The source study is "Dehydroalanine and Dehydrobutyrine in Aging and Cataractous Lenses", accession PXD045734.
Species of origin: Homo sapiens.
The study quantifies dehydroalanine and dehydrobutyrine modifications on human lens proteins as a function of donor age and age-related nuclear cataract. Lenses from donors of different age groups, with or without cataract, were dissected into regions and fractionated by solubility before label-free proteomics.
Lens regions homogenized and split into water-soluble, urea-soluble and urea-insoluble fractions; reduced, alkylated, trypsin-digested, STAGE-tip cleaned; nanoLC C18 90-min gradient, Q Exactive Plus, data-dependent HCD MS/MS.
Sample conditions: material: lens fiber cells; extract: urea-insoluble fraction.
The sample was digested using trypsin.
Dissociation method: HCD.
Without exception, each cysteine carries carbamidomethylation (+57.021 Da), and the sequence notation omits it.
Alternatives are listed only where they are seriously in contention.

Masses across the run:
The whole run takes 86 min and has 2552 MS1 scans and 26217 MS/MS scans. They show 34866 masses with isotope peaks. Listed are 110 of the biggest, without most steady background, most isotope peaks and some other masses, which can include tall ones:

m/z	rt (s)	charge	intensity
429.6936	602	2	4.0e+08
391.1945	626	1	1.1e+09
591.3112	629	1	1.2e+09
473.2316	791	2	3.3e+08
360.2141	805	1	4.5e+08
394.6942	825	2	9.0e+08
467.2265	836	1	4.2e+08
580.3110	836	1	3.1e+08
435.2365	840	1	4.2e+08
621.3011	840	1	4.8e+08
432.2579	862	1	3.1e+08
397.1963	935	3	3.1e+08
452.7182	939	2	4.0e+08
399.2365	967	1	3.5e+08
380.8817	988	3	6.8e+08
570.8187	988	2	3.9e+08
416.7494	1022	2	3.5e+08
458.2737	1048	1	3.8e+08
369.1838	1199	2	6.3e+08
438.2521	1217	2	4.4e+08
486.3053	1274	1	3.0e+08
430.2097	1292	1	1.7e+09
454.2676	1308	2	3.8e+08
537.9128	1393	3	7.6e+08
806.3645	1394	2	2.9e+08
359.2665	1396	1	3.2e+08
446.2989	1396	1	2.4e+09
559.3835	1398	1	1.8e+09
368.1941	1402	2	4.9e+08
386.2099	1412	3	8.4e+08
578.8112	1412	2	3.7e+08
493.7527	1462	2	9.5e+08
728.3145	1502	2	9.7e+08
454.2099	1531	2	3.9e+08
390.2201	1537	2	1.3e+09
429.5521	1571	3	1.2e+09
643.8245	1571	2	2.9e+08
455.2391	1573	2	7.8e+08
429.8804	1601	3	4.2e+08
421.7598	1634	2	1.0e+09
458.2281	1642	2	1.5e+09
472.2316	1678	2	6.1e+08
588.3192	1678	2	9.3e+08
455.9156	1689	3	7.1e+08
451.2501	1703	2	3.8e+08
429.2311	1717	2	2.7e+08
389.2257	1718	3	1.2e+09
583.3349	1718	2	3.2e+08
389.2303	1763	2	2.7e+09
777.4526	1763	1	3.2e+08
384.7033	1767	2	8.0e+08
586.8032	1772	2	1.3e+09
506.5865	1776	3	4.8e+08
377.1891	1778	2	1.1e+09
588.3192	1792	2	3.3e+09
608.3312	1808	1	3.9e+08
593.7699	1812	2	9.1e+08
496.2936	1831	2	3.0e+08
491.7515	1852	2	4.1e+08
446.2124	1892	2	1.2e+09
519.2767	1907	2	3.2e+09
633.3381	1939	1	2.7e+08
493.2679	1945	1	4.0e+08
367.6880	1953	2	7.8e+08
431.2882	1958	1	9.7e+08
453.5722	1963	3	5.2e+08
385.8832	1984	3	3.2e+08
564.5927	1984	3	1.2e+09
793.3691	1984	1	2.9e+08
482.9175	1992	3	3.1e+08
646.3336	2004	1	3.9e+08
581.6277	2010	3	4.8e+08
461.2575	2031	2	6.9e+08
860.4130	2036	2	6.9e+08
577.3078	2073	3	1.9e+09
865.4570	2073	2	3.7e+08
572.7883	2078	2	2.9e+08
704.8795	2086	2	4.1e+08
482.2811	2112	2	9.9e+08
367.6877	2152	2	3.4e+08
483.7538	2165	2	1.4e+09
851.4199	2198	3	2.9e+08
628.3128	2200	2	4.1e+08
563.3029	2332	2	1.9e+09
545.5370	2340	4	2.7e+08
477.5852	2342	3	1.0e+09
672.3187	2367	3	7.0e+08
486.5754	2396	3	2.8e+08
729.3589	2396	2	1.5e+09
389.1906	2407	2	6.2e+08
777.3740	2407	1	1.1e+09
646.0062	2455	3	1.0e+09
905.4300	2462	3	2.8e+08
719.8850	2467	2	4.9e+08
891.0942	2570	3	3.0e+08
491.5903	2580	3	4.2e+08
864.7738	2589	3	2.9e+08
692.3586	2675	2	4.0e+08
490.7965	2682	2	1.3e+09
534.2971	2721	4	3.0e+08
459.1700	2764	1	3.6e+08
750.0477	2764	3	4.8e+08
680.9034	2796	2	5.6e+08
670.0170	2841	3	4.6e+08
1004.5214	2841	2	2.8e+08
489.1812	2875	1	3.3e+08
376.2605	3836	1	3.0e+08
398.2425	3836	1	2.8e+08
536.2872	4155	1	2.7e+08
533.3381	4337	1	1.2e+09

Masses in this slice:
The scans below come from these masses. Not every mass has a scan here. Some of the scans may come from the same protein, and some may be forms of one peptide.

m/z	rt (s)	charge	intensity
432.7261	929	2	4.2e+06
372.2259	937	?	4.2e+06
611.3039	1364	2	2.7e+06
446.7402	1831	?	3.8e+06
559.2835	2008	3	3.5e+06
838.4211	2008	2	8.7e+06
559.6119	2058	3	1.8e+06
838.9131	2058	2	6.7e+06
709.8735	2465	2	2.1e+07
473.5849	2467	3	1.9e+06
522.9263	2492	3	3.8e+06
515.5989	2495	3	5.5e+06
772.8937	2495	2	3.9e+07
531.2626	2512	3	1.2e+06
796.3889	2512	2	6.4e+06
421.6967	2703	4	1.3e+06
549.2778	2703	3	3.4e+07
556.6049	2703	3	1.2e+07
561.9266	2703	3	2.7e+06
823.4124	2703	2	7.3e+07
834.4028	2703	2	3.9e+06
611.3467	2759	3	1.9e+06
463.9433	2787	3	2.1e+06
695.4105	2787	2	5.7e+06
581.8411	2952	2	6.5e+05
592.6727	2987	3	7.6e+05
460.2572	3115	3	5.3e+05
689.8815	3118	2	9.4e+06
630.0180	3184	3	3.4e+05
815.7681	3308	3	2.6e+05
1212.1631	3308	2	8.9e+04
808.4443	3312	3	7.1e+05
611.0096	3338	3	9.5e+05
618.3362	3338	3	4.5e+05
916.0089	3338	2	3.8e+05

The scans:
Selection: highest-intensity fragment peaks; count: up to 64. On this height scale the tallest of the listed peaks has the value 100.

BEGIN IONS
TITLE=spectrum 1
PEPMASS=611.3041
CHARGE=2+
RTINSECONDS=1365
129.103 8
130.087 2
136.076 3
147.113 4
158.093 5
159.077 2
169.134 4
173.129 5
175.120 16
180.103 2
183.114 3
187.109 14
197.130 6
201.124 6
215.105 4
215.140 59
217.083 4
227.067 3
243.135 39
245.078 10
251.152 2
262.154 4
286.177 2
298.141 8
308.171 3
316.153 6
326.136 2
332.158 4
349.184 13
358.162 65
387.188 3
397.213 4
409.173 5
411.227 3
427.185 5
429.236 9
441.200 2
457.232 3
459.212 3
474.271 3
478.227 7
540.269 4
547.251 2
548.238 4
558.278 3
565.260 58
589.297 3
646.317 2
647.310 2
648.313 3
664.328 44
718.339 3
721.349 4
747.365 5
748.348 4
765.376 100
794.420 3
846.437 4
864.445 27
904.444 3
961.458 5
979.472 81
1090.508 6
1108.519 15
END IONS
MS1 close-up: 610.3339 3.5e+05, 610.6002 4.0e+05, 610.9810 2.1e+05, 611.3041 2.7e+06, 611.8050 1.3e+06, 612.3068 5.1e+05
Matches:
* LEN[+0.9840]VTVSESSR | 99%
Annotation: 175.120 = y1 | 262.154 = y2 | 349.184 = y3 | 478.227 = y4 | 565.260 = y5 | 664.328 = y6 | 765.376 = y7 | 864.445 = y8 | 979.472 = y9 | 1108.519 = y10 | 243.135 = b2 | 358.162 = b3 | 457.232 = b4 | 558.278 = b5 | 158.093 = y1-NH3 | 332.158 = y3-NH3 | 547.251 = y5-H2O | 548.238 = y5-NH3 | 646.317 = y6-H2O | 747.365 = y7-H2O | 748.348 = y7-NH3 | 846.437 = y8-H2O | 961.458 = y9-H2O | 1090.508 = y10-H2O | 540.269 = b5-H2O | 215.140 = a2 | 429.236 = a4 | 173.129 = int VT-CO | 183.114 = int VT-H2O | 187.109 = int VS | 201.124 = int VT | 215.105 = int N[+0.9840]V | 217.083 = int SE | 227.067 = int EN[+0.9840]-H2O | 245.078 = int EN[+0.9840] | 298.141 = int N[+0.9840]VT-H2O | 316.153 = int N[+0.9840]VT

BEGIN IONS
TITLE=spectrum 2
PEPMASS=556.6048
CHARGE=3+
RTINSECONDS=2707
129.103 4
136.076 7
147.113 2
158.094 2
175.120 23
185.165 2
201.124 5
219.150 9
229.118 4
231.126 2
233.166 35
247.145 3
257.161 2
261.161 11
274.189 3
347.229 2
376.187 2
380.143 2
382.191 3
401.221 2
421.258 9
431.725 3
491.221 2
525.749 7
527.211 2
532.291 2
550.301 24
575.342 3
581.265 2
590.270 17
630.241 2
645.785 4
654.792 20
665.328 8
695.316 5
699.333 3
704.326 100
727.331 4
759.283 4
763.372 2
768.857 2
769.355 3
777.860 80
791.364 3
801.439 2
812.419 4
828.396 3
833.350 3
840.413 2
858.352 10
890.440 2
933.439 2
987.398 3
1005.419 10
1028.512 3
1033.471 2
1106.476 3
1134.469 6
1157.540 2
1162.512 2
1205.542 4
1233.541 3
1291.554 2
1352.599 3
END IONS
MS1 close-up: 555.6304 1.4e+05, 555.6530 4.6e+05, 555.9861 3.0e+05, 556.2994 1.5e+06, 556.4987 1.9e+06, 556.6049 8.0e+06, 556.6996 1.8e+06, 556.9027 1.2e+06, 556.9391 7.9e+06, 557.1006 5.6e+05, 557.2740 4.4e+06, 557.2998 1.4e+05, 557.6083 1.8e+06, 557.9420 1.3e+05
Matches:
* IFVEESIYDEFVR with a sodium ion in place of a proton (+21.982 Da) (unlocalised) | 90%
Annotation: 175.120 = y1 | 274.189 = y2 | 421.258 = y3 | 550.301 = y4 | 665.328 = y5 | 828.396 = y6 | 1028.512 = y8 | 590.270 = y9++ | 654.792 = y10++ | 704.326 = y11++ | 777.860 = y12++ | 261.161 = b2 | 727.331 = b6 | 840.413 = b7 | 158.094 = y1-NH3 | 257.161 = y2-NH3 | 532.291 = y4-H2O | 1162.512 = y9-NH3 | 581.265 = y9-H2O++ | 1291.554 = y10-NH3 | 645.785 = y10-H2O++ | 695.316 = y11-H2O++ | 768.857 = y12-H2O++ | 769.355 = y12-NH3++ | 233.166 = a2 | 699.333 = a6 | 812.419 = a7 | 201.124 = int SI | 219.150 = int FV-CO | 229.118 = int VE | 247.145 = int FV | 376.187 = int FVE | 380.143 = int VEE[+21.9819] | 527.211 = int FVEE[+21.9819] | 136.076 = Y immonium

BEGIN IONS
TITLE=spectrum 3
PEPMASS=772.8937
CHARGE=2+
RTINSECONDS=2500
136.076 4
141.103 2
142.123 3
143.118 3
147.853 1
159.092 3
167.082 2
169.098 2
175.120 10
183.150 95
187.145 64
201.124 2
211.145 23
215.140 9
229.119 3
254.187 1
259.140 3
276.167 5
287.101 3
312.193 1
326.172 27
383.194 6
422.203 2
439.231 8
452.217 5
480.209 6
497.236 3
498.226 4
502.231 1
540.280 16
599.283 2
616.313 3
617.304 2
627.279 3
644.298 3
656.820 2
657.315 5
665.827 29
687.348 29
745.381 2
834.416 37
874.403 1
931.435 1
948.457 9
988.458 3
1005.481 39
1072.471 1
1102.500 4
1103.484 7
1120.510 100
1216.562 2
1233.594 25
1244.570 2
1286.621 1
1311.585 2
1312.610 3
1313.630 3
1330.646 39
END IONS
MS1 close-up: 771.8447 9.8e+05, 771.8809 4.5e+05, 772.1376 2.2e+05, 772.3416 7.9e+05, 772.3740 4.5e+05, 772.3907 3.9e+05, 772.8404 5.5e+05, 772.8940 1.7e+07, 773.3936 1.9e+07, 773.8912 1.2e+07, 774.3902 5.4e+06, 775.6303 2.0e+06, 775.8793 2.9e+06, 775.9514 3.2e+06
Matches:
* TIPIDGNFFTYTR | 99%
Annotation: 175.120 = y1 | 276.167 = y2 | 439.231 = y3 | 540.280 = y4 | 687.348 = y5 | 834.416 = y6 | 948.457 = y7 | 1005.481 = y8 | 1120.510 = y9 | 1233.594 = y10 | 617.304 = y10++ | 1330.646 = y11 | 665.827 = y11++ | 215.140 = b2 | 312.193 = b3 | 259.140 = y2-NH3 | 422.203 = y3-NH3 | 931.435 = y7-NH3 | 1102.500 = y9-H2O | 1103.484 = y9-NH3 | 1216.562 = y10-NH3 | 1313.630 = y11-NH3 | 656.820 = y11-H2O++ | 657.315 = y11-NH3++ | 187.145 = a2 | 183.150 = int IP-CO | 201.124 = int ID-CO | 211.145 = int IP | 229.119 = int ID | 287.101 = int DGN | 326.172 = int PID | 383.194 = int PIDG | 497.236 = int PIDGN | 136.076 = Y immonium

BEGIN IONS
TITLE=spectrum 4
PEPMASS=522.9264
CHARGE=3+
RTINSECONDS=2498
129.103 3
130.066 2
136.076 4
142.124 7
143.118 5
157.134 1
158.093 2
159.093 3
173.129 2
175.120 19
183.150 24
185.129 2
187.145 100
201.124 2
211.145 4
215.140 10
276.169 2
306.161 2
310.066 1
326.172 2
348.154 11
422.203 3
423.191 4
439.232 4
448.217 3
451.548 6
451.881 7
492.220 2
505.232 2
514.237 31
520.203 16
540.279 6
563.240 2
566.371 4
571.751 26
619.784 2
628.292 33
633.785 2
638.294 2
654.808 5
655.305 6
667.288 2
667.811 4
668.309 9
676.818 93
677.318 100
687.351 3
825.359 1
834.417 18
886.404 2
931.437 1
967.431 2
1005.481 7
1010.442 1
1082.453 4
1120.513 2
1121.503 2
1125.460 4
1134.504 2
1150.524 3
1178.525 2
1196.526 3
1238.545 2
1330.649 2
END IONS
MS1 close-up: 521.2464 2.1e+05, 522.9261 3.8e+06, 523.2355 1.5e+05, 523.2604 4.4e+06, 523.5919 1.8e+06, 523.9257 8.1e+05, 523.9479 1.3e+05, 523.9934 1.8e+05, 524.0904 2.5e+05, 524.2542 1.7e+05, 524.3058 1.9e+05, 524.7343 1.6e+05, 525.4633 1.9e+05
Compared with scan 3, this peptide measures about 21.98 Da heavier. The peaks in common include that scan's b2, y1, y2, y3, y4, y5, y6 and y8. Shifted by that mass, divided by the ion's charge: that scan's y10++ to 628.292, y11++ to 676.818.
Matches:
* TIPIDGNFFTYTR with a sodium ion in place of a proton (+21.982 Da); the site is not settled | 90%
Annotation: 175.120 = y1 | 276.169 = y2 | 439.232 = y3 | 540.279 = y4 | 687.351 = y5 | 834.417 = y6 | 1005.481 = y8 | 571.751 = y9++ | 628.292 = y10++ | 676.818 = y11++ | 451.548 = y11+++ | 215.140 = b2 | 158.093 = y1-NH3 | 422.203 = y3-NH3 | 931.437 = y7-NH3 | 1125.460 = y9-NH3 | 563.240 = y9-NH3++ | 1238.545 = y10-NH3 | 619.784 = y10-NH3++ | 667.811 = y11-H2O++ | 668.309 = y11-NH3++ | 187.145 = a2 | 183.150 = int IP-CO | 211.145 = int IP | 348.154 = int PID[+21.9819] | 136.076 = Y immonium | 451.881 = y11+++ isotope | 677.318 = y11++ isotope

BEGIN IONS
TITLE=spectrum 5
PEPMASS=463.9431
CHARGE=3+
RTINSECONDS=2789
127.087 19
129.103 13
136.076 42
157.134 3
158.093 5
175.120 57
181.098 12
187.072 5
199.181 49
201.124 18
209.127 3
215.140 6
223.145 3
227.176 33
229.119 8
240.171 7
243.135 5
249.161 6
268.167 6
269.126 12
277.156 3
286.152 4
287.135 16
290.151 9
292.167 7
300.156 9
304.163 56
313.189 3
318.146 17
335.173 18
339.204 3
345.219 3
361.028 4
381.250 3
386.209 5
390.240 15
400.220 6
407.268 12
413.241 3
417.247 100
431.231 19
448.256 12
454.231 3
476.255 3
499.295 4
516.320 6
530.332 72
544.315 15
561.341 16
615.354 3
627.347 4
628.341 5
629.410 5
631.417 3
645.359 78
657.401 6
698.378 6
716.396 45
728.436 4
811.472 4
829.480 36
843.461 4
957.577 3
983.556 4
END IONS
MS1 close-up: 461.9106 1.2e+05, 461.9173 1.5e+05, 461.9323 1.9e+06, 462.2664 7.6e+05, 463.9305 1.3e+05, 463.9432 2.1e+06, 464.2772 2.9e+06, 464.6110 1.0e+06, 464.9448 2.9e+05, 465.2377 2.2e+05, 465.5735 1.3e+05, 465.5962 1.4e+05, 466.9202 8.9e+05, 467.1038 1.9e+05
Matches:
* LLYK[+43.0058]LADLIER | 90%
Annotation: 175.120 = y1 | 304.163 = y2 | 417.247 = y3 | 209.127 = y3++ | 530.332 = y4 | 645.359 = y5 | 716.396 = y6 | 829.480 = y7 | 227.176 = b2 | 390.240 = b3 | 561.341 = b4 | 158.093 = y1-NH3 | 286.152 = y2-H2O | 287.135 = y2-NH3 | 400.220 = y3-NH3 | 627.347 = y5-H2O | 811.472 = y7-H2O | 983.556 = y8-NH3 | 544.315 = b4-NH3 | 657.401 = b5-NH3 | 728.436 = b6-NH3 | 843.461 = b7-NH3 | 199.181 = a2 | 187.072 = int AD | 201.124 = int DL-CO | 215.140 = int IE-CO | 229.119 = int DL | 243.135 = int IE | 249.161 = int LY-CO | 277.156 = int LY | 300.156 = int LAD | 335.173 = int YK[+43.0058] | 413.241 = int LADL | 448.256 = int LYK[+43.0058] | 136.076 = Y immonium

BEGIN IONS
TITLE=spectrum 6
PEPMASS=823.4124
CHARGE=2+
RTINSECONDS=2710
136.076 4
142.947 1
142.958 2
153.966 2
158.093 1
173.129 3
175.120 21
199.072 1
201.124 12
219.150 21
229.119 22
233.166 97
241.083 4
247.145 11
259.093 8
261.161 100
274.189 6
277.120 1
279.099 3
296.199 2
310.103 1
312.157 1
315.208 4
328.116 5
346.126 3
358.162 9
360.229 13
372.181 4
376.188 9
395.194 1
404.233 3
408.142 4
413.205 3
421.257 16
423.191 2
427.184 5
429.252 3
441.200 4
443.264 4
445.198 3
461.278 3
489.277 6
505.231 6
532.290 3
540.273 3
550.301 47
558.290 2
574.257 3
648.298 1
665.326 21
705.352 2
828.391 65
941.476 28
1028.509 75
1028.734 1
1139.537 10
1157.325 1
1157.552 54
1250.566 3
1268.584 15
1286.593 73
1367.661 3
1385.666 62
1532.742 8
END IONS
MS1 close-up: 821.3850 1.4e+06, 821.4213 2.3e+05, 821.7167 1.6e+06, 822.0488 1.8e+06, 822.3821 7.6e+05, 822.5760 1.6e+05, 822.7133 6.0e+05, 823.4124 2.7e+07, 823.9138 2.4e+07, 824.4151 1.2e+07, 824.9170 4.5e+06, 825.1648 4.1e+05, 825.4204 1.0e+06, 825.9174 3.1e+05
Relative to scan 2, this peptide measures about 21.98 Da lighter. Recurring here: scan 2's b2, y1, y2, y3, y4, y5, y6 and y8. Moved by the same mass: scan 2's b6 to 705.352.
Matches:
* IFVEESIYDEFVR | 99%
Annotation: 175.120 = y1 | 274.189 = y2 | 421.257 = y3 | 550.301 = y4 | 665.326 = y5 | 828.391 = y6 | 941.476 = y7 | 1028.509 = y8 | 1157.552 = y9 | 1286.593 = y10 | 1385.666 = y11 | 1532.742 = y12 | 261.161 = b2 | 360.229 = b3 | 489.277 = b4 | 705.352 = b6 | 158.093 = y1-NH3 | 404.233 = y3-NH3 | 532.290 = y4-H2O | 648.298 = y5-NH3 | 1139.537 = y9-H2O | 1268.584 = y10-H2O | 1367.661 = y11-H2O | 233.166 = a2 | 461.278 = a4 | 173.129 = int SI-CO | 201.124 = int SI | 219.150 = int FV-CO | 229.119 = int VE | 241.083 = int EE-H2O | 247.145 = int FV | 259.093 = int EE | 277.120 = int EF | 279.099 = int YD | 328.116 = int EES-H2O | 346.126 = int EES | 358.162 = int VEE | 376.188 = int FVE | 408.142 = int YDE | 445.198 = int VEES | 505.231 = int FVEE | 136.076 = Y immonium

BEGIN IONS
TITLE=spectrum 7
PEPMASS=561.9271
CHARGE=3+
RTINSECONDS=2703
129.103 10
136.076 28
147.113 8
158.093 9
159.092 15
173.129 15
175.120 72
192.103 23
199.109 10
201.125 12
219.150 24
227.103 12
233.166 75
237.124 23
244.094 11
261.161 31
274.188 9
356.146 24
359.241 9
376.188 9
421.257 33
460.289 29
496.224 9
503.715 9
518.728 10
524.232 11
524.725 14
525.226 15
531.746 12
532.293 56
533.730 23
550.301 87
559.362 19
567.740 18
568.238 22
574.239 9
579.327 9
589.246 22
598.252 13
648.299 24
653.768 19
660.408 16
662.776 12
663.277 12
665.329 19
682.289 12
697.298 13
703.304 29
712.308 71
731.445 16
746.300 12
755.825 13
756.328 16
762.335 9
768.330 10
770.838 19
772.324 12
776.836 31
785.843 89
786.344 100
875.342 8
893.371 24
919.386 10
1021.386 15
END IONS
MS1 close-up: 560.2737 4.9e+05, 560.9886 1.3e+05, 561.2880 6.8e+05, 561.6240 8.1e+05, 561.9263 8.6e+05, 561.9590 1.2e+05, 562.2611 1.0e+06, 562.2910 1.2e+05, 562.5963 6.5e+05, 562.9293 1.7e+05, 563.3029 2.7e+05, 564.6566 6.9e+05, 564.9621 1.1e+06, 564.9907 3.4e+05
Compared with scan 6, the neutral mass is about 37.95 Da heavier. Recurring here: that scan's b2, y1, y2, y3, y4 and y5.
Matches:
* IFVEESIYDEFVR with a calcium ion in place of two protons (+37.947 Da); the site is not settled | 90%
Annotation: 175.120 = y1 | 274.188 = y2 | 421.257 = y3 | 550.301 = y4 | 665.329 = y5 | 598.252 = y9++ | 662.776 = y10++ | 712.308 = y11++ | 785.843 = y12++ | 524.232 = y12+++ | 261.161 = b2 | 158.093 = y1-NH3 | 532.293 = y4-H2O | 648.299 = y5-NH3 | 589.246 = y9-H2O++ | 653.768 = y10-H2O++ | 703.304 = y11-H2O++ | 776.836 = y12-H2O++ | 233.166 = a2 | 173.129 = int SI-CO | 201.125 = int SI | 376.188 = int FVE | 136.076 = Y immonium | 663.277 = y10++ isotope | 786.344 = y12++ isotope

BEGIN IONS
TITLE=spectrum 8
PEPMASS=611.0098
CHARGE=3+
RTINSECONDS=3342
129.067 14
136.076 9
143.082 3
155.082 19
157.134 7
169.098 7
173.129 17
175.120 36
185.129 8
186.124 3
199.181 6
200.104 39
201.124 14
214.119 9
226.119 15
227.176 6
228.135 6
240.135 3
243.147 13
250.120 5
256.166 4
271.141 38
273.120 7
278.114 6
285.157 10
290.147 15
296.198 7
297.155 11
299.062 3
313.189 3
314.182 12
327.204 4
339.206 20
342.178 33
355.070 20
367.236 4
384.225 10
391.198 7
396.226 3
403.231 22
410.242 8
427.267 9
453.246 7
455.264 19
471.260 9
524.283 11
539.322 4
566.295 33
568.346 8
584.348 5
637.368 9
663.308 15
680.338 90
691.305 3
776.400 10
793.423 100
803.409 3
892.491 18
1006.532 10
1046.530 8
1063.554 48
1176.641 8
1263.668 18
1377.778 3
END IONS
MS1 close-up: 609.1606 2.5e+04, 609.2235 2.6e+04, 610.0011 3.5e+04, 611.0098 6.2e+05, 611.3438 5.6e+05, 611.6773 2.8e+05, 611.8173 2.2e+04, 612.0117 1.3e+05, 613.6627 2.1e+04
Matches:
* GAAAAILSLGNVLNYLDR | 99%
Annotation: 175.120 = y1 | 290.147 = y2 | 403.231 = y3 | 566.295 = y4 | 680.338 = y5 | 793.423 = y6 | 892.491 = y7 | 1006.532 = y8 | 1063.554 = y9 | 1176.641 = y10 | 1263.668 = y11 | 129.067 = b2 | 200.104 = b3 | 271.141 = b4 | 342.178 = b5 | 455.264 = b6 | 568.346 = b7 | 273.120 = y2-NH3 | 663.308 = y5-NH3 | 776.400 = y6-NH3 | 1046.530 = y9-NH3 | 637.368 = b8-H2O | 243.147 = a4 | 314.182 = a5 | 427.267 = a6 | 143.082 = int AA | 157.134 = int AI-CO | 173.129 = int LS-CO | 185.129 = int AI | 186.124 = int NV-CO | 199.181 = int IL-CO | 201.124 = int LS | 214.119 = int NV | 227.176 = int IL | 228.135 = int LN | 250.120 = int NY-CO | 256.166 = int AAI | 278.114 = int NY | 285.157 = int LGN | 327.204 = int NVL | 384.225 = int LGNV | 391.198 = int LNY | 136.076 = Y immonium

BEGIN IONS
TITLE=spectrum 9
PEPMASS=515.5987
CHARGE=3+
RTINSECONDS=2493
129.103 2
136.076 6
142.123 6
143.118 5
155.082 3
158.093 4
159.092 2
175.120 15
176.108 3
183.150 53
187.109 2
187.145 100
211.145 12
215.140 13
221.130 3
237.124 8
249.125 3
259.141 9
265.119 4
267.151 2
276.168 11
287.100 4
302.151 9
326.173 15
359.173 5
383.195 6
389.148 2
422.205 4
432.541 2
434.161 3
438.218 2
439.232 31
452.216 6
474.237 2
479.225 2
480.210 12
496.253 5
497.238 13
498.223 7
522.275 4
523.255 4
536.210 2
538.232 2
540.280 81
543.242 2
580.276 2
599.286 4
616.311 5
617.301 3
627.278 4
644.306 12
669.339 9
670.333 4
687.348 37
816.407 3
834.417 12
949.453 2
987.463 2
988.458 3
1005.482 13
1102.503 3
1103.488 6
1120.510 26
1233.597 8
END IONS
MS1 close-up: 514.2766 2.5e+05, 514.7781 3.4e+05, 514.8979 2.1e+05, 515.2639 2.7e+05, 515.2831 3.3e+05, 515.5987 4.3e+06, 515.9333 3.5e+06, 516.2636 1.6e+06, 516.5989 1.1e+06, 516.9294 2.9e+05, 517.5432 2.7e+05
Same neutral mass as scan 3, in a different charge state and at about the same time. Recurring here: scan 3's y3, y4, y5, y6, y8, y9, y10 and y10++.
Matches:
* TIPIDGNFFTYTR | 99%
Annotation: 175.120 = y1 | 276.168 = y2 | 439.232 = y3 | 540.280 = y4 | 687.348 = y5 | 834.417 = y6 | 1005.482 = y8 | 1120.510 = y9 | 1233.597 = y10 | 617.301 = y10++ | 215.140 = b2 | 158.093 = y1-NH3 | 259.141 = y2-NH3 | 422.205 = y3-NH3 | 523.255 = y4-NH3 | 669.339 = y5-H2O | 816.407 = y6-H2O | 1102.503 = y9-H2O | 1103.488 = y9-NH3 | 187.145 = a2 | 183.150 = int IP-CO | 211.145 = int IP | 221.130 = int FT-CO | 237.124 = int TY-CO | 249.125 = int FT | 265.119 = int TY | 287.100 = int DGN | 326.173 = int PID | 383.195 = int PIDG | 497.238 = int PIDGN | 644.306 = int PIDGNF | 136.076 = Y immonium

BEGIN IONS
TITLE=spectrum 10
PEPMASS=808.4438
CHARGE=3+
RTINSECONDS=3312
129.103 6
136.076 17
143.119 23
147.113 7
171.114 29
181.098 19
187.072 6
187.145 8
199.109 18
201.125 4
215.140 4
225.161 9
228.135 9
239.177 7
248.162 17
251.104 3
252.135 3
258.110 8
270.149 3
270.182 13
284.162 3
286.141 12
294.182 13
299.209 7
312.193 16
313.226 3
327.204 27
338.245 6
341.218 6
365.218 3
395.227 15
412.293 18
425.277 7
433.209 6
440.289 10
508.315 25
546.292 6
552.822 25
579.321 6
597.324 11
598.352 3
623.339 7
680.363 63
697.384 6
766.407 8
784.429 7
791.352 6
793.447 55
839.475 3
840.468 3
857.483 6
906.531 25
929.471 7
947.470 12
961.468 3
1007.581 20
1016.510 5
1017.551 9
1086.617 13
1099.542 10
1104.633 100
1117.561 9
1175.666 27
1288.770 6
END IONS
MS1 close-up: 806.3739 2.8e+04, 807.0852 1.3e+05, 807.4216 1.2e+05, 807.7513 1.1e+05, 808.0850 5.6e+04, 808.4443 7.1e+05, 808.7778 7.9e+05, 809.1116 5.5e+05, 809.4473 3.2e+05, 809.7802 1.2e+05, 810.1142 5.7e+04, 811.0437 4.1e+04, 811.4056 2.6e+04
Matches:
* GLVGIGEASYSTIAPTIIGDLFTK | 99%
Annotation: 147.113 = y1 | 248.162 = y2 | 395.227 = y3 | 508.315 = y4 | 623.339 = y5 | 680.363 = y6 | 793.447 = y7 | 906.531 = y8 | 1007.581 = y9 | 1104.633 = y10 | 552.822 = y10++ | 1175.666 = y11 | 1288.770 = y12 | 171.114 = b2 | 270.182 = b3 | 327.204 = b4 | 440.289 = b5 | 697.384 = b8 | 784.429 = b9 | 129.103 = y1-H2O | 1086.617 = y10-H2O | 766.407 = b9-H2O | 929.471 = b10-H2O | 1016.510 = b11-H2O | 1117.561 = b12-H2O | 143.119 = a2 | 299.209 = a4 | 412.293 = a5 | 181.098 = int PT-H2O | 187.072 = int GE | 187.145 = int TI-CO | 199.109 = int PT | 215.140 = int TI | 228.135 = int GIG | 251.104 = int SY | 258.110 = int GEA | 286.141 = int IGD | 294.182 = int PTI-H2O | 312.193 = int PTI | 425.277 = int PTII | 433.209 = int GDLF | 597.324 = int PTIIGD | 136.076 = Y immonium

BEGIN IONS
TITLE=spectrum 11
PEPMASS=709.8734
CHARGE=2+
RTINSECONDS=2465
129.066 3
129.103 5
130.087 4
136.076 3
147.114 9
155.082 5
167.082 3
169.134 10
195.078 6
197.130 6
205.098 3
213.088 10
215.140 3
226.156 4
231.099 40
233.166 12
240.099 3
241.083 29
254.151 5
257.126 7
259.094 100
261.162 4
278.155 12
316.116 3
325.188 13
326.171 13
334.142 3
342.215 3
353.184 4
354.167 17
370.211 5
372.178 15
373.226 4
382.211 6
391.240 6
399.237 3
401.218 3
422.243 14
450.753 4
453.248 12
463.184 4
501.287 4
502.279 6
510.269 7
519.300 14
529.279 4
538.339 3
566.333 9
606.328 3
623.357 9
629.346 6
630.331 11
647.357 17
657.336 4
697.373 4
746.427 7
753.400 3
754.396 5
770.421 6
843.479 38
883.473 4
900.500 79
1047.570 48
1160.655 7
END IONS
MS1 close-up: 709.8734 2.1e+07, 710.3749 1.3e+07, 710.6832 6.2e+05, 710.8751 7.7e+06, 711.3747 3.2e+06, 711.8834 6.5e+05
Matches:
* EEIFGPVQQIMK | 99%
Annotation: 147.114 = y1 | 278.155 = y2 | 391.240 = y3 | 519.300 = y4 | 647.357 = y5 | 746.427 = y6 | 843.479 = y7 | 422.243 = y7++ | 900.500 = y8 | 450.753 = y8++ | 1047.570 = y9 | 1160.655 = y10 | 259.094 = b2 | 372.178 = b3 | 129.103 = y1-H2O | 130.087 = y1-NH3 | 373.226 = y3-H2O | 501.287 = y4-H2O | 630.331 = y5-NH3 | 883.473 = y8-NH3 | 241.083 = b2-H2O | 354.167 = b3-H2O | 231.099 = a2 | 155.082 = int GP | 169.134 = int PV-CO | 197.130 = int PV | 205.098 = int FG | 233.166 = int IF-CO | 254.151 = int GPV | 257.126 = int QQ | 261.162 = int IF | 325.188 = int PVQ | 370.211 = int QQI | 382.211 = int GPVQ | 401.218 = int FGPV | 453.248 = int PVQQ | 566.333 = int PVQQI | 697.373 = int PVQQIM

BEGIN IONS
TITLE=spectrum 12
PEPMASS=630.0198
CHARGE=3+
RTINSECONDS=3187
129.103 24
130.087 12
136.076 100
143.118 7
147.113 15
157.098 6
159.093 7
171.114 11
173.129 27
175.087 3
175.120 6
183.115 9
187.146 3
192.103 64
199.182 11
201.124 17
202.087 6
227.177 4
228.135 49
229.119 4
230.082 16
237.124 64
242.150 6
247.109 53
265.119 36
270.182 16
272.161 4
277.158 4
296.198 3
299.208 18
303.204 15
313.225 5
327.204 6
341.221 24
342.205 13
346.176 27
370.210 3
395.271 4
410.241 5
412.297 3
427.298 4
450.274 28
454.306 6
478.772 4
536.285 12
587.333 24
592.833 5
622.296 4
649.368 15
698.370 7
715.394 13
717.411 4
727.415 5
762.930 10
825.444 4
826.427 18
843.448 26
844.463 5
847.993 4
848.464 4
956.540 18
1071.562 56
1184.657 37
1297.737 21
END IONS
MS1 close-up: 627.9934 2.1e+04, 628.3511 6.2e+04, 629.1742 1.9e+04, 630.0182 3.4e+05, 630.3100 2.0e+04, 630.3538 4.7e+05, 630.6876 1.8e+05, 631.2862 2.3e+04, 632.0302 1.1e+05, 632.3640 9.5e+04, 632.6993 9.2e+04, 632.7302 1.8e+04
Matches:
* YTVAGVLLDIQQHFGVK | 99%
Annotation: 147.113 = y1 | 303.204 = y3 | 450.274 = y4 | 587.333 = y5 | 715.394 = y6 | 843.448 = y7 | 956.540 = y8 | 478.772 = y8++ | 1071.562 = y9 | 536.285 = y9++ | 1184.657 = y10 | 592.833 = y10++ | 1297.737 = y11 | 649.368 = y11++ | 727.415 = y13++ | 762.930 = y14++ | 265.119 = b2 | 129.103 = y1-H2O | 130.087 = y1-NH3 | 698.370 = y6-NH3 | 826.427 = y7-NH3 | 247.109 = b2-H2O | 346.176 = b3-H2O | 237.124 = a2 | 143.118 = int VA-CO | 157.098 = int GV | 171.114 = int VA | 173.129 = int TV-CO | 183.115 = int TV-H2O | 199.182 = int LL-CO | 201.124 = int TV | 227.177 = int LL | 228.135 = int VAG | 229.119 = int LD | 242.150 = int IQ | 270.182 = int GVL | 272.161 = int TVA | 327.204 = int VAGV | 341.221 = int AGVL | 342.205 = int LLD | 370.210 = int IQQ | 136.076 = Y immonium

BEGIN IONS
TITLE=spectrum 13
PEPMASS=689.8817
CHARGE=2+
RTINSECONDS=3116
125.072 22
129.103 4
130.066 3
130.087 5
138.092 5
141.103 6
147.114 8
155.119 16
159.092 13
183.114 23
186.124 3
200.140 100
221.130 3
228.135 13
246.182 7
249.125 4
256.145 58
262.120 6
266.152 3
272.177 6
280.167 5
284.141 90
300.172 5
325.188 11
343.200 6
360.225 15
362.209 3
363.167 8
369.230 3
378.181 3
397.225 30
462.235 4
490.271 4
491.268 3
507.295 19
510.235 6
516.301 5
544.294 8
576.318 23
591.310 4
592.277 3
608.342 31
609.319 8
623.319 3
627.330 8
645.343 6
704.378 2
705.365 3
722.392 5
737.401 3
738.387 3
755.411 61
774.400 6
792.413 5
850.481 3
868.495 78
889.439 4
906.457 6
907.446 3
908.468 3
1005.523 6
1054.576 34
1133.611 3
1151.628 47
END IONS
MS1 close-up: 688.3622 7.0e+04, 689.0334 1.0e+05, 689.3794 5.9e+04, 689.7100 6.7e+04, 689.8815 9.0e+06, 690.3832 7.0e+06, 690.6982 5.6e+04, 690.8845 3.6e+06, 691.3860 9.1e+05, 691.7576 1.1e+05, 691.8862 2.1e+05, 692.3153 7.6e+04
Matches:
* NLPWLFTFNVK | 99%
Annotation: 147.114 = y1 | 246.182 = y2 | 360.225 = y3 | 507.295 = y4 | 608.342 = y5 | 755.411 = y6 | 868.495 = y7 | 1054.576 = y8 | 1151.628 = y9 | 576.318 = y9++ | 228.135 = b2 | 325.188 = b3 | 129.103 = y1-H2O | 130.087 = y1-NH3 | 343.200 = y3-NH3 | 490.271 = y4-NH3 | 591.310 = y5-NH3 | 737.401 = y6-H2O | 738.387 = y6-NH3 | 850.481 = y7-H2O | 1133.611 = y9-H2O | 200.140 = a2 | 221.130 = int FT-CO | 249.125 = int FT | 256.145 = int PW-CO | 262.120 = int FN | 272.177 = int WL-CO | 284.141 = int PW | 300.172 = int WL | 362.209 = int LFT | 363.167 = int TFN | 397.225 = int LPW | 462.235 = int TFNV | 510.235 = int FTFN | 544.294 = int PWLF | 645.343 = int PWLFT | 792.413 = int PWLFTF | 159.092 = W immonium

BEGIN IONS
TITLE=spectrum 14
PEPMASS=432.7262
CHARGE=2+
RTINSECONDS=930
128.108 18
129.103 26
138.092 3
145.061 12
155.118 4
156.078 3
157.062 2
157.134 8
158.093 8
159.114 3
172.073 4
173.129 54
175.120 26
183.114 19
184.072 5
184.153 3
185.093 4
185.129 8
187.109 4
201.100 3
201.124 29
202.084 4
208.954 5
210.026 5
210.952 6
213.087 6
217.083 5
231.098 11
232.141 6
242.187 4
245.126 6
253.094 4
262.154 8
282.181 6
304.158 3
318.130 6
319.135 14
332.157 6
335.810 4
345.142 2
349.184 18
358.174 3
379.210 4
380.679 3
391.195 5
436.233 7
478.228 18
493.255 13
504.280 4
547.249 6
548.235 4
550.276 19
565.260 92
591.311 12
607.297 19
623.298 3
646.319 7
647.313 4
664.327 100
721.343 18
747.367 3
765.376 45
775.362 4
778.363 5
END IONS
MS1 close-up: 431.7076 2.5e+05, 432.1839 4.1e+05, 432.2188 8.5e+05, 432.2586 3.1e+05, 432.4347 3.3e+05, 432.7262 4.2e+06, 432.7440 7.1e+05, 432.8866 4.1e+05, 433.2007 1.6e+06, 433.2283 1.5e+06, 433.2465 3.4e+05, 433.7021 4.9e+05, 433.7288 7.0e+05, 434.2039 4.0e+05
Relative to scan 1, the neutral mass is about 357.16 Da lighter. Recurring here: that scan's y1, y2, y3, y4, y5, y6 and y7. Shifted by that mass: scan 1's b5 to 201.124 (b2 here).
Matches:
* VTVSESSR | 99%
Annotation: 175.120 = y1 | 262.154 = y2 | 349.184 = y3 | 478.228 = y4 | 565.260 = y5 | 664.327 = y6 | 765.376 = y7 | 201.124 = b2 | 158.093 = y1-NH3 | 245.126 = y2-NH3 | 332.157 = y3-NH3 | 547.249 = y5-H2O | 548.235 = y5-NH3 | 646.319 = y6-H2O | 747.367 = y7-H2O | 183.114 = b2-H2O | 282.181 = b3-H2O | 173.129 = a2 | 159.114 = int VS-CO | 187.109 = int VS | 217.083 = int SE

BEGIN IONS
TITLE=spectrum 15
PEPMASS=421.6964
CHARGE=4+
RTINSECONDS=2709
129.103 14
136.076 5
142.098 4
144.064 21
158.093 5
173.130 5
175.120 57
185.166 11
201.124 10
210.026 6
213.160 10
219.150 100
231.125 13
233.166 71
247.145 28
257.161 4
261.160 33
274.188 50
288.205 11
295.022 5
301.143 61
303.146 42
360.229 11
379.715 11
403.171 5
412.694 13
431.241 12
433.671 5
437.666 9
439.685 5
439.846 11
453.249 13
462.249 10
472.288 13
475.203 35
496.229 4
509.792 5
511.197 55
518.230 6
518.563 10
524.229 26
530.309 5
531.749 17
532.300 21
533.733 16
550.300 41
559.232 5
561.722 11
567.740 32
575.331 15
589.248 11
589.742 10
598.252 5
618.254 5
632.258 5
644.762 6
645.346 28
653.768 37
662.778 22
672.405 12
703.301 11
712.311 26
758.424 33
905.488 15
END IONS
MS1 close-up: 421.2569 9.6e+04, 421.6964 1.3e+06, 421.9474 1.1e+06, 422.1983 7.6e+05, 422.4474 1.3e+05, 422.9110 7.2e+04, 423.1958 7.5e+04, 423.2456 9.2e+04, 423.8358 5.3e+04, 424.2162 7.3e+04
Same neutral mass as scan 7, in a different charge state and at about the same time. A modification may sit on another residue here, which would move the fragments between the two sites. The peaks in common include scan 7's b2, y1, y2, y4, y9++, y10++ and y11++.
Matches:
* IFVEESIYDEFVR, carrying a calcium ion in place of two protons (+37.947 Da) at an undetermined site | 90%
Annotation: 175.120 = y1 | 274.188 = y2 | 550.300 = y4 | 433.671 = y6++ | 533.733 = y8++ | 598.252 = y9++ | 662.778 = y10++ | 712.311 = y11++ | 261.160 = b2 | 360.229 = b3 | 158.093 = y1-NH3 | 257.161 = y2-NH3 | 589.248 = y9-H2O++ | 589.742 = y9-NH3++ | 653.768 = y10-H2O++ | 703.301 = y11-H2O++ | 233.166 = a2 | 136.076 = Y immonium

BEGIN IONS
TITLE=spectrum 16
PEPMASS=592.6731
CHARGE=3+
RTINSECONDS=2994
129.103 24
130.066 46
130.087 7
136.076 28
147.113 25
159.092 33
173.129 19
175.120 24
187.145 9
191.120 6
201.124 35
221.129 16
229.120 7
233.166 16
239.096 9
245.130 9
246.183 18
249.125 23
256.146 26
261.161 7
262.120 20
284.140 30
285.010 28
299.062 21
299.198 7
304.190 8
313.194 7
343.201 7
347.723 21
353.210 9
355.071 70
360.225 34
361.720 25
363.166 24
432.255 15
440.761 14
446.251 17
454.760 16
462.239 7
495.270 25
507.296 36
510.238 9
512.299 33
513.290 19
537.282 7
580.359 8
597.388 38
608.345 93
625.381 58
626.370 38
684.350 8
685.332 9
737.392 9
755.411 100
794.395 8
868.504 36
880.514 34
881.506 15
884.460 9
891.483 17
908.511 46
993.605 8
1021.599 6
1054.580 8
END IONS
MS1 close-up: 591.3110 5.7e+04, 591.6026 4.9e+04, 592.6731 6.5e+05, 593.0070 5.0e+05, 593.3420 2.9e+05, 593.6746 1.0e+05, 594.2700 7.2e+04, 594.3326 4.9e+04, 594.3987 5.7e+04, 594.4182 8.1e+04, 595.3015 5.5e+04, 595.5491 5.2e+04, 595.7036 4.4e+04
Against scan 13, the neutral mass is about 397.25 Da heavier. The peaks in common include scan 13's y1, y2, y3, y4, y5, y6, y7 and y8. Shifted by that mass: scan 13's b2 to 625.381 (b5 here).
Matches:
* QLRNLPWLFTFNVK | 99%
Annotation: 147.113 = y1 | 246.183 = y2 | 360.225 = y3 | 507.296 = y4 | 608.345 = y5 | 755.411 = y6 | 868.504 = y7 | 1054.580 = y8 | 512.299 = b4 | 625.381 = b5 | 313.194 = b5++ | 361.720 = b6++ | 908.511 = b7 | 454.760 = b7++ | 1021.599 = b8 | 129.103 = y1-H2O | 130.087 = y1-NH3 | 343.201 = y3-NH3 | 737.392 = y6-H2O | 191.120 = b3-NH3++ | 495.270 = b4-NH3 | 304.190 = b5-H2O++ | 353.210 = b6-NH3++ | 891.483 = b7-NH3 | 446.251 = b7-NH3++ | 597.388 = a5 | 880.514 = a7 | 993.605 = a8 | 221.129 = int FT-CO | 233.166 = int LF-CO | 249.125 = int FT | 256.146 = int PW-CO | 261.161 = int LF | 262.120 = int FN | 284.140 = int PW | 363.166 = int TFN | 462.239 = int TFNV | 510.238 = int FTFN | 159.092 = W immonium

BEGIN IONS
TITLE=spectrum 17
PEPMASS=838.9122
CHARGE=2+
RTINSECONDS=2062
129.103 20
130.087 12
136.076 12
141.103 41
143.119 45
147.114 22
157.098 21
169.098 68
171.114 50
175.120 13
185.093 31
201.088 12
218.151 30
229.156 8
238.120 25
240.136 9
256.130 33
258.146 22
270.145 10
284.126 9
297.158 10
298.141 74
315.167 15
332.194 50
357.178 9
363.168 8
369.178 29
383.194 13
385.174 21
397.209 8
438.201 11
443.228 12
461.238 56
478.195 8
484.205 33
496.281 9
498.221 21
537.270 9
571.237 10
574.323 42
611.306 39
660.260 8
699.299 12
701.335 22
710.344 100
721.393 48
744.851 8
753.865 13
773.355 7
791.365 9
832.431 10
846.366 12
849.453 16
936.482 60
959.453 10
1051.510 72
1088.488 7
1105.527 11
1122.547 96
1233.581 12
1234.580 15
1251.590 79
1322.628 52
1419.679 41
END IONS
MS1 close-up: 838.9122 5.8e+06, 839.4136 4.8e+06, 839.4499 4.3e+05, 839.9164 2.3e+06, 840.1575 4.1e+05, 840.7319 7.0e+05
Matches:
* GLSPAQ[+0.9840]ADSQFLENAK | 99%
Annotation: 147.114 = y1 | 218.151 = y2 | 332.194 = y3 | 461.238 = y4 | 574.323 = y5 | 721.393 = y6 | 849.453 = y7 | 936.482 = y8 | 1051.510 = y9 | 1122.547 = y10 | 1251.590 = y11 | 1322.628 = y12 | 1419.679 = y13 | 710.344 = y13++ | 753.865 = y14++ | 171.114 = b2 | 258.146 = b3 | 129.103 = y1-H2O | 130.087 = y1-NH3 | 315.167 = y3-NH3 | 443.228 = y4-H2O | 832.431 = y7-NH3 | 1105.527 = y10-NH3 | 1233.581 = y11-H2O | 701.335 = y13-H2O++ | 744.851 = y14-H2O++ | 240.136 = b3-H2O | 537.270 = b6-H2O | 143.119 = a2 | 141.103 = int PA-CO | 157.098 = int SP-CO | 169.098 = int PA | 185.093 = int SP | 201.088 = int AQ[+0.9840] | 238.120 = int SPA-H2O | 256.130 = int SPA | 298.141 = int PAQ[+0.9840] | 357.178 = int LEN | 363.168 = int SQF | 369.178 = int PAQ[+0.9840]A | 385.174 = int SPAQ[+0.9840] | 478.195 = int DSQF | 484.205 = int PAQ[+0.9840]AD | 571.237 = int PAQ[+0.9840]ADS | 1234.580 = y11-H2O isotope

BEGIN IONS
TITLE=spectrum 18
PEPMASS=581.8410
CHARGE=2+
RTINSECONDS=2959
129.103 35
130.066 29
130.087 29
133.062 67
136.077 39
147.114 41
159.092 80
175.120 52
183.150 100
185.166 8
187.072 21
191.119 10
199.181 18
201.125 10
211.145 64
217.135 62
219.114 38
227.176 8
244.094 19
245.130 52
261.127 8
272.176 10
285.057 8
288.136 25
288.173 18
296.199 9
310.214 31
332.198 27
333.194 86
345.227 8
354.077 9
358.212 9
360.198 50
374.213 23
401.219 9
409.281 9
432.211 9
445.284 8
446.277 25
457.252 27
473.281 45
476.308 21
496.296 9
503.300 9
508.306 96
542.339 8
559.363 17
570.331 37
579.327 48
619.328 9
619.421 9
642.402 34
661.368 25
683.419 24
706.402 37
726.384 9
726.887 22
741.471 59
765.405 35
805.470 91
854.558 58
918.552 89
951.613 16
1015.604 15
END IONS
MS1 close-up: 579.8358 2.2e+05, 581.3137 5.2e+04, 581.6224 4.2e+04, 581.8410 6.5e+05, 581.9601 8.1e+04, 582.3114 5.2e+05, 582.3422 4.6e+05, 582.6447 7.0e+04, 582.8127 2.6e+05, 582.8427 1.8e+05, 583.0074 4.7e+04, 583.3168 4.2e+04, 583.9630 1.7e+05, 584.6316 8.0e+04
Matches:
* FPLVM[+15.9949]LIWK | 99%
Annotation: 147.114 = y1 | 333.194 = y2 | 446.277 = y3 | 559.363 = y4 | 706.402 = y5 | 805.470 = y6 | 918.552 = y7 | 1015.604 = y8 | 508.306 = y8++ | 245.130 = b2 | 358.212 = b3 | 129.103 = y1-H2O | 130.087 = y1-NH3 | 542.339 = y4-NH3 | 642.402 = y5-CH4SO | 741.471 = y6-CH4SO | 854.558 = y7-CH4SO | 951.613 = y8-CH4SO | 476.308 = y8-CH4SO++ | 217.135 = a2 | 310.214 = int PLV | 360.198 = int LVM[+15.9949] | 374.213 = int M[+15.9949]LI | 457.252 = int PLVM[+15.9949] | 473.281 = int LVM[+15.9949]L | 570.331 = int PLVM[+15.9949]L | 683.419 = int PLVM[+15.9949]LI | 159.092 = W immonium

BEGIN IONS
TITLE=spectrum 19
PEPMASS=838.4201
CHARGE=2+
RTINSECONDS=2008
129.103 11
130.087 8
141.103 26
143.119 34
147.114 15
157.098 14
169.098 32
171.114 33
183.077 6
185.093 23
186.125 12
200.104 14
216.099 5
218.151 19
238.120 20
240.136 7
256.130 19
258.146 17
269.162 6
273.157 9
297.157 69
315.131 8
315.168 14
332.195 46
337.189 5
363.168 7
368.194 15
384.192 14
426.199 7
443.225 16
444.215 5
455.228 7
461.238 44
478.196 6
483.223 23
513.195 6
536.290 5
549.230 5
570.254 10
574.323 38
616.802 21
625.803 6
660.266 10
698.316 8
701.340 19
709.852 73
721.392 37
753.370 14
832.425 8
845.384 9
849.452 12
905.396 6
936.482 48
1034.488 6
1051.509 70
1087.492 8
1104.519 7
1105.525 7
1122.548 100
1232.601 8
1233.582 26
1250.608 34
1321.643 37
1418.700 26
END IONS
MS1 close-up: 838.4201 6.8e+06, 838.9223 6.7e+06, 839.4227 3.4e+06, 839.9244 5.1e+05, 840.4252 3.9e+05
Against scan 17, this peptide measures about 0.98 Da lighter. Shared peaks include scan 17's y3, y4, y5, y6, y7, y8, y9 and y10. Moved by the same mass, divided by the ion's charge: scan 17's y11 to 1250.608, y12 to 1321.643, y13 to 1418.700, y13++ to 709.852, y14++ to 753.370.
Matches:
* GLSPAQADSQFLENAK | 99%
Annotation: 147.114 = y1 | 218.151 = y2 | 332.195 = y3 | 461.238 = y4 | 574.323 = y5 | 721.392 = y6 | 849.452 = y7 | 936.482 = y8 | 1051.509 = y9 | 1122.548 = y10 | 1250.608 = y11 | 625.803 = y11++ | 1321.643 = y12 | 1418.700 = y13 | 709.852 = y13++ | 753.370 = y14++ | 171.114 = b2 | 258.146 = b3 | 129.103 = y1-H2O | 130.087 = y1-NH3 | 315.168 = y3-NH3 | 443.225 = y4-H2O | 444.215 = y4-NH3 | 832.425 = y7-NH3 | 1034.488 = y9-NH3 | 1105.525 = y10-NH3 | 1232.601 = y11-H2O | 1233.582 = y11-NH3 | 616.802 = y11-H2O++ | 701.340 = y13-NH3++ | 240.136 = b3-H2O | 337.189 = b4-H2O | 536.290 = b6-H2O | 143.119 = a2 | 141.103 = int PA-CO | 157.098 = int SP-CO | 169.098 = int PA | 185.093 = int SP | 200.104 = int AQ | 216.099 = int SQ | 238.120 = int SPA-H2O | 256.130 = int SPA | 297.157 = int PAQ | 315.131 = int QAD | 363.168 = int SQF | 368.194 = int PAQA | 384.192 = int SPAQ | 478.196 = int DSQF | 483.223 = int PAQAD | 570.254 = int PAQADS

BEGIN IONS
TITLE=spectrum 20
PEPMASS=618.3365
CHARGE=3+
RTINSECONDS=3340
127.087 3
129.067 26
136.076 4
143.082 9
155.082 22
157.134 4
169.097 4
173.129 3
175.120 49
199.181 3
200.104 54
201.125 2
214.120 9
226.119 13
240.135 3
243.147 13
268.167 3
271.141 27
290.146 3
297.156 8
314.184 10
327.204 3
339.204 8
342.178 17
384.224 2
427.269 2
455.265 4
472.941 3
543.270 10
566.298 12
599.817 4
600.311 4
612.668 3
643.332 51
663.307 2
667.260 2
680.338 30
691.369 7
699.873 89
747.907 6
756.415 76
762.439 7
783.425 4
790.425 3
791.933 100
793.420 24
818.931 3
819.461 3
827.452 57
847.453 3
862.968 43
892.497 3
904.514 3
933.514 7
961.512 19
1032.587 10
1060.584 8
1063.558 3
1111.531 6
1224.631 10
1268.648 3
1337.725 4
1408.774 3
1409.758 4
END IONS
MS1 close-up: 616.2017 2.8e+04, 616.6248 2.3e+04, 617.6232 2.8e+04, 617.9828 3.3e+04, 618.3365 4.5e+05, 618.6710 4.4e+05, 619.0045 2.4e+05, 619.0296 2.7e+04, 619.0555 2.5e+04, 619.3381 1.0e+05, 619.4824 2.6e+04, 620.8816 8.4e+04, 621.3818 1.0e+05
Matches: not identified

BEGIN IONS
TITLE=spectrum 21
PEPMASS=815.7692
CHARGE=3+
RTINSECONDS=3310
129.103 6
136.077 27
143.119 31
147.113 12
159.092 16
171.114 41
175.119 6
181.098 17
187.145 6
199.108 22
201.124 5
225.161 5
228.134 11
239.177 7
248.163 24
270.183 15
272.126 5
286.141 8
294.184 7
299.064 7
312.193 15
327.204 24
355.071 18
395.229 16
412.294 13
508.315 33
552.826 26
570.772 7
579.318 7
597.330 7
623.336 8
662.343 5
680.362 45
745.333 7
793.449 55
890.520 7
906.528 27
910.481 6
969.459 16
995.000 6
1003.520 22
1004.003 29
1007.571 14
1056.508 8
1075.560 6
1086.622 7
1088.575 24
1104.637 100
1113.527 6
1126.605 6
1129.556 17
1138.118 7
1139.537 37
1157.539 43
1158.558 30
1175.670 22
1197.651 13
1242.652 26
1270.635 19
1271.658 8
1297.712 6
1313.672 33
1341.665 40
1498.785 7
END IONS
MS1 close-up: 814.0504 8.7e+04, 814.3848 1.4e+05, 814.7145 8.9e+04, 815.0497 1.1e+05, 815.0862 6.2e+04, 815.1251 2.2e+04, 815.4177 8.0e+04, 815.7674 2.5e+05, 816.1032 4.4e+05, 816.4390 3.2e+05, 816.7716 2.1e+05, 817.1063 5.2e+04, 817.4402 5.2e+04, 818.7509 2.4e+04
Relative to scan 10, this peptide measures about 21.98 Da heavier. Recurring here: scan 10's y5, y6, y7, y8, y9, y10, y10++ and y11.
Matches:
* GLVGIGEASYSTIAPTIIGDLFTK + a sodium ion in place of a proton (+21.982 Da) (site open) | 90%
Annotation: 147.113 = y1 | 248.163 = y2 | 395.229 = y3 | 508.315 = y4 | 623.336 = y5 | 680.362 = y6 | 793.449 = y7 | 906.528 = y8 | 1007.571 = y9 | 1104.637 = y10 | 552.826 = y10++ | 1175.670 = y11 | 1003.520 = y19++ | 1088.575 = y21++ | 1138.118 = y22++ | 171.114 = b2 | 270.183 = b3 | 327.204 = b4 | 969.459 = b10 | 1056.508 = b11 | 1157.539 = b12 | 1270.635 = b13 | 1341.665 = b14 | 129.103 = y1-H2O | 662.343 = y6-H2O | 1086.622 = y10-H2O | 995.000 = y19-NH3++ | 1139.537 = b12-H2O | 143.119 = a2 | 1129.556 = a12 | 1313.672 = a14 | 181.098 = int PT-H2O | 199.108 = int PT | 228.134 = int GIG | 286.141 = int IGD | 294.184 = int PTI-H2O | 312.193 = int PTI | 597.330 = int PTIIGD | 136.077 = Y immonium

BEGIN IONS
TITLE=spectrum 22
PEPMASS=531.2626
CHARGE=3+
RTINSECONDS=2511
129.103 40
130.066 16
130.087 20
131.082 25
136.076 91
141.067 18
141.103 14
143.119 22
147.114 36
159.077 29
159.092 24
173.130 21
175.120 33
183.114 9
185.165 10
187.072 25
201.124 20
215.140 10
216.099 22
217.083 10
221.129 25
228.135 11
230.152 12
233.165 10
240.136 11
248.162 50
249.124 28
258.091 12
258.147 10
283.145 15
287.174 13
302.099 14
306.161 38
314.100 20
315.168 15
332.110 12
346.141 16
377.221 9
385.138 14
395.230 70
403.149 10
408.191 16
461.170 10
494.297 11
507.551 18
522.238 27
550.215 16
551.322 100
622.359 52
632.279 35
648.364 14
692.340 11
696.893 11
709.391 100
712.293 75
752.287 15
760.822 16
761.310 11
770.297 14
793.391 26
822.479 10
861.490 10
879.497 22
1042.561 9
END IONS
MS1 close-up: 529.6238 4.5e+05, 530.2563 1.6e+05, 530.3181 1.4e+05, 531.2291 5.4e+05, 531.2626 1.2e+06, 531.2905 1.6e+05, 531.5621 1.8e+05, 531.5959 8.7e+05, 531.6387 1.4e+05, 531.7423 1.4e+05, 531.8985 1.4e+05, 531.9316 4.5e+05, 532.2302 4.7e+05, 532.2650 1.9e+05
Matches:
* AN[+0.9840]N[+0.9840]TFYGLSAGVFTK | 98%
Annotation: 147.114 = y1 | 248.162 = y2 | 395.230 = y3 | 494.297 = y4 | 551.322 = y5 | 622.359 = y6 | 709.391 = y7 | 822.479 = y8 | 879.497 = y9 | 1042.561 = y10 | 187.072 = b2 | 302.099 = b3 | 403.149 = b4 | 550.215 = b5 | 770.297 = b7 | 129.103 = y1-H2O | 130.087 = y1-NH3 | 230.152 = y2-H2O | 377.221 = y3-H2O | 861.490 = y9-H2O | 385.138 = b4-H2O | 752.287 = b7-H2O | 159.077 = a2 | 173.130 = int LS-CO | 183.114 = int LS-H2O | 201.124 = int LS | 216.099 = int SAG | 217.083 = int N[+0.9840]T | 221.129 = int TF-CO | 228.135 = int AGV | 240.136 = int GLS-H2O | 249.124 = int TF | 258.147 = int GLS | 314.100 = int N[+0.9840]N[+0.9840]T-H2O | 315.168 = int SAGV | 332.110 = int N[+0.9840]N[+0.9840]T | 136.076 = Y immonium

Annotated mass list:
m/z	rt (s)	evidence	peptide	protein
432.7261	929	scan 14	VTVSESSR	TMEM114
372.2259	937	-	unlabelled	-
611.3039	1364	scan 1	LEN[+0.9840]VTVSESSR	TMEM114
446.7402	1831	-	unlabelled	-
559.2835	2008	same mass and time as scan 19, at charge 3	GLSPAQADSQFLENAK	EPB41L2
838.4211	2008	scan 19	GLSPAQADSQFLENAK	EPB41L2
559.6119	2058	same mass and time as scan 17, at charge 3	GLSPAQ[+0.9840]ADSQFLENAK	EPB41L2
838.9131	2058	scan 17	GLSPAQ[+0.9840]ADSQFLENAK	EPB41L2
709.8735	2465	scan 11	EEIFGPVQQIMK	ALDH1A1
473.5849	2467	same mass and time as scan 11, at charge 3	EEIFGPVQQIMK	ALDH1A1
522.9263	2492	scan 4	TIPIDGNFFTYTR + a sodium ion in place of a proton (+21.982 Da) (site open)	ALDH1A1
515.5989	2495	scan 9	TIPIDGNFFTYTR	ALDH1A1
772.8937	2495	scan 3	TIPIDGNFFTYTR	ALDH1A1
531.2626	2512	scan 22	AN[+0.9840]N[+0.9840]TFYGLSAGVFTK	ALDH1A1
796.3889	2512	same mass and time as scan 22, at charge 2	AN[+0.9840]N[+0.9840]TFYGLSAGVFTK	ALDH1A1
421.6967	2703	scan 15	IFVEESIYDEFVR, carrying a calcium ion in place of two protons (+37.947 Da) at an undetermined site	ALDH1A1
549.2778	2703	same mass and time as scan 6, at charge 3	IFVEESIYDEFVR	ALDH1A1
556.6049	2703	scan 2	IFVEESIYDEFVR and a sodium ion in place of a proton (+21.982 Da), position not fixed by the fragments	ALDH1A1
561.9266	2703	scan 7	IFVEESIYDEFVR + a calcium ion in place of two protons (+37.947 Da) (site open)	ALDH1A1
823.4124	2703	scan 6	IFVEESIYDEFVR	ALDH1A1
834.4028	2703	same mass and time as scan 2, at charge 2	IFVEESIYDEFVR and a sodium ion in place of a proton (+21.982 Da), position not fixed by the fragments	ALDH1A1
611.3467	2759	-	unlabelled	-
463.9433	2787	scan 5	LLYK[+43.0058]LADLIER	ALDH1A1
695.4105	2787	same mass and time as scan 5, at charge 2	LLYK[+43.0058]LADLIER	ALDH1A1
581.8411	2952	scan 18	FPLVM[+15.9949]LIWK	ALDH1A1
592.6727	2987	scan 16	QLRNLPWLFTFNVK	EPB41L2
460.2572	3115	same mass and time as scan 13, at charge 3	NLPWLFTFNVK	EPB41L2
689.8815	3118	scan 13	NLPWLFTFNVK	EPB41L2
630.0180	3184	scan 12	YTVAGVLLDIQQHFGVK	SPNS2
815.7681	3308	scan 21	GLVGIGEASYSTIAPTIIGDLFTK, carrying a sodium ion in place of a proton (+21.982 Da) at an undetermined site	SPNS2
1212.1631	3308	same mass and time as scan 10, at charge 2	GLVGIGEASYSTIAPTIIGDLFTK	SPNS2
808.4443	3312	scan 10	GLVGIGEASYSTIAPTIIGDLFTK	SPNS2
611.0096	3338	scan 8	GAAAAILSLGNVLNYLDR	SPNS2
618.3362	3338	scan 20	unlabelled	-
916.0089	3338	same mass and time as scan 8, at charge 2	GAAAAILSLGNVLNYLDR	SPNS2

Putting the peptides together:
- Scans 1 and 14: 2 peptides of Transmembrane protein 114 (TMEM114, B3SHH9). These scans cover residues 87-97 of its 223 residues.
- Scans 2, 3, 4, 5, 6, 7, 9, 11, 15, 18 and 22: 6 peptides of Aldehyde dehydrogenase 1A1 (ALDH1A1, P00352). These scans cover residues 88-98, 144-156, 171-179, 309-321, 399-410 and 421-435 of its 501 residues.
- Scans 8, 10, 12 and 21: 3 peptides of Sphingosine-1-phosphate transporter SPNS2 (SPNS2, Q8IVW8). These scans cover residues 102-136 and 201-224 of its 549 residues.
- Scans 13, 16, 17 and 19: 3 peptides of Band 4.1-like protein 2 (EPB41L2, O43491). These scans cover residues 282-295 and 384-399 of its 1005 residues.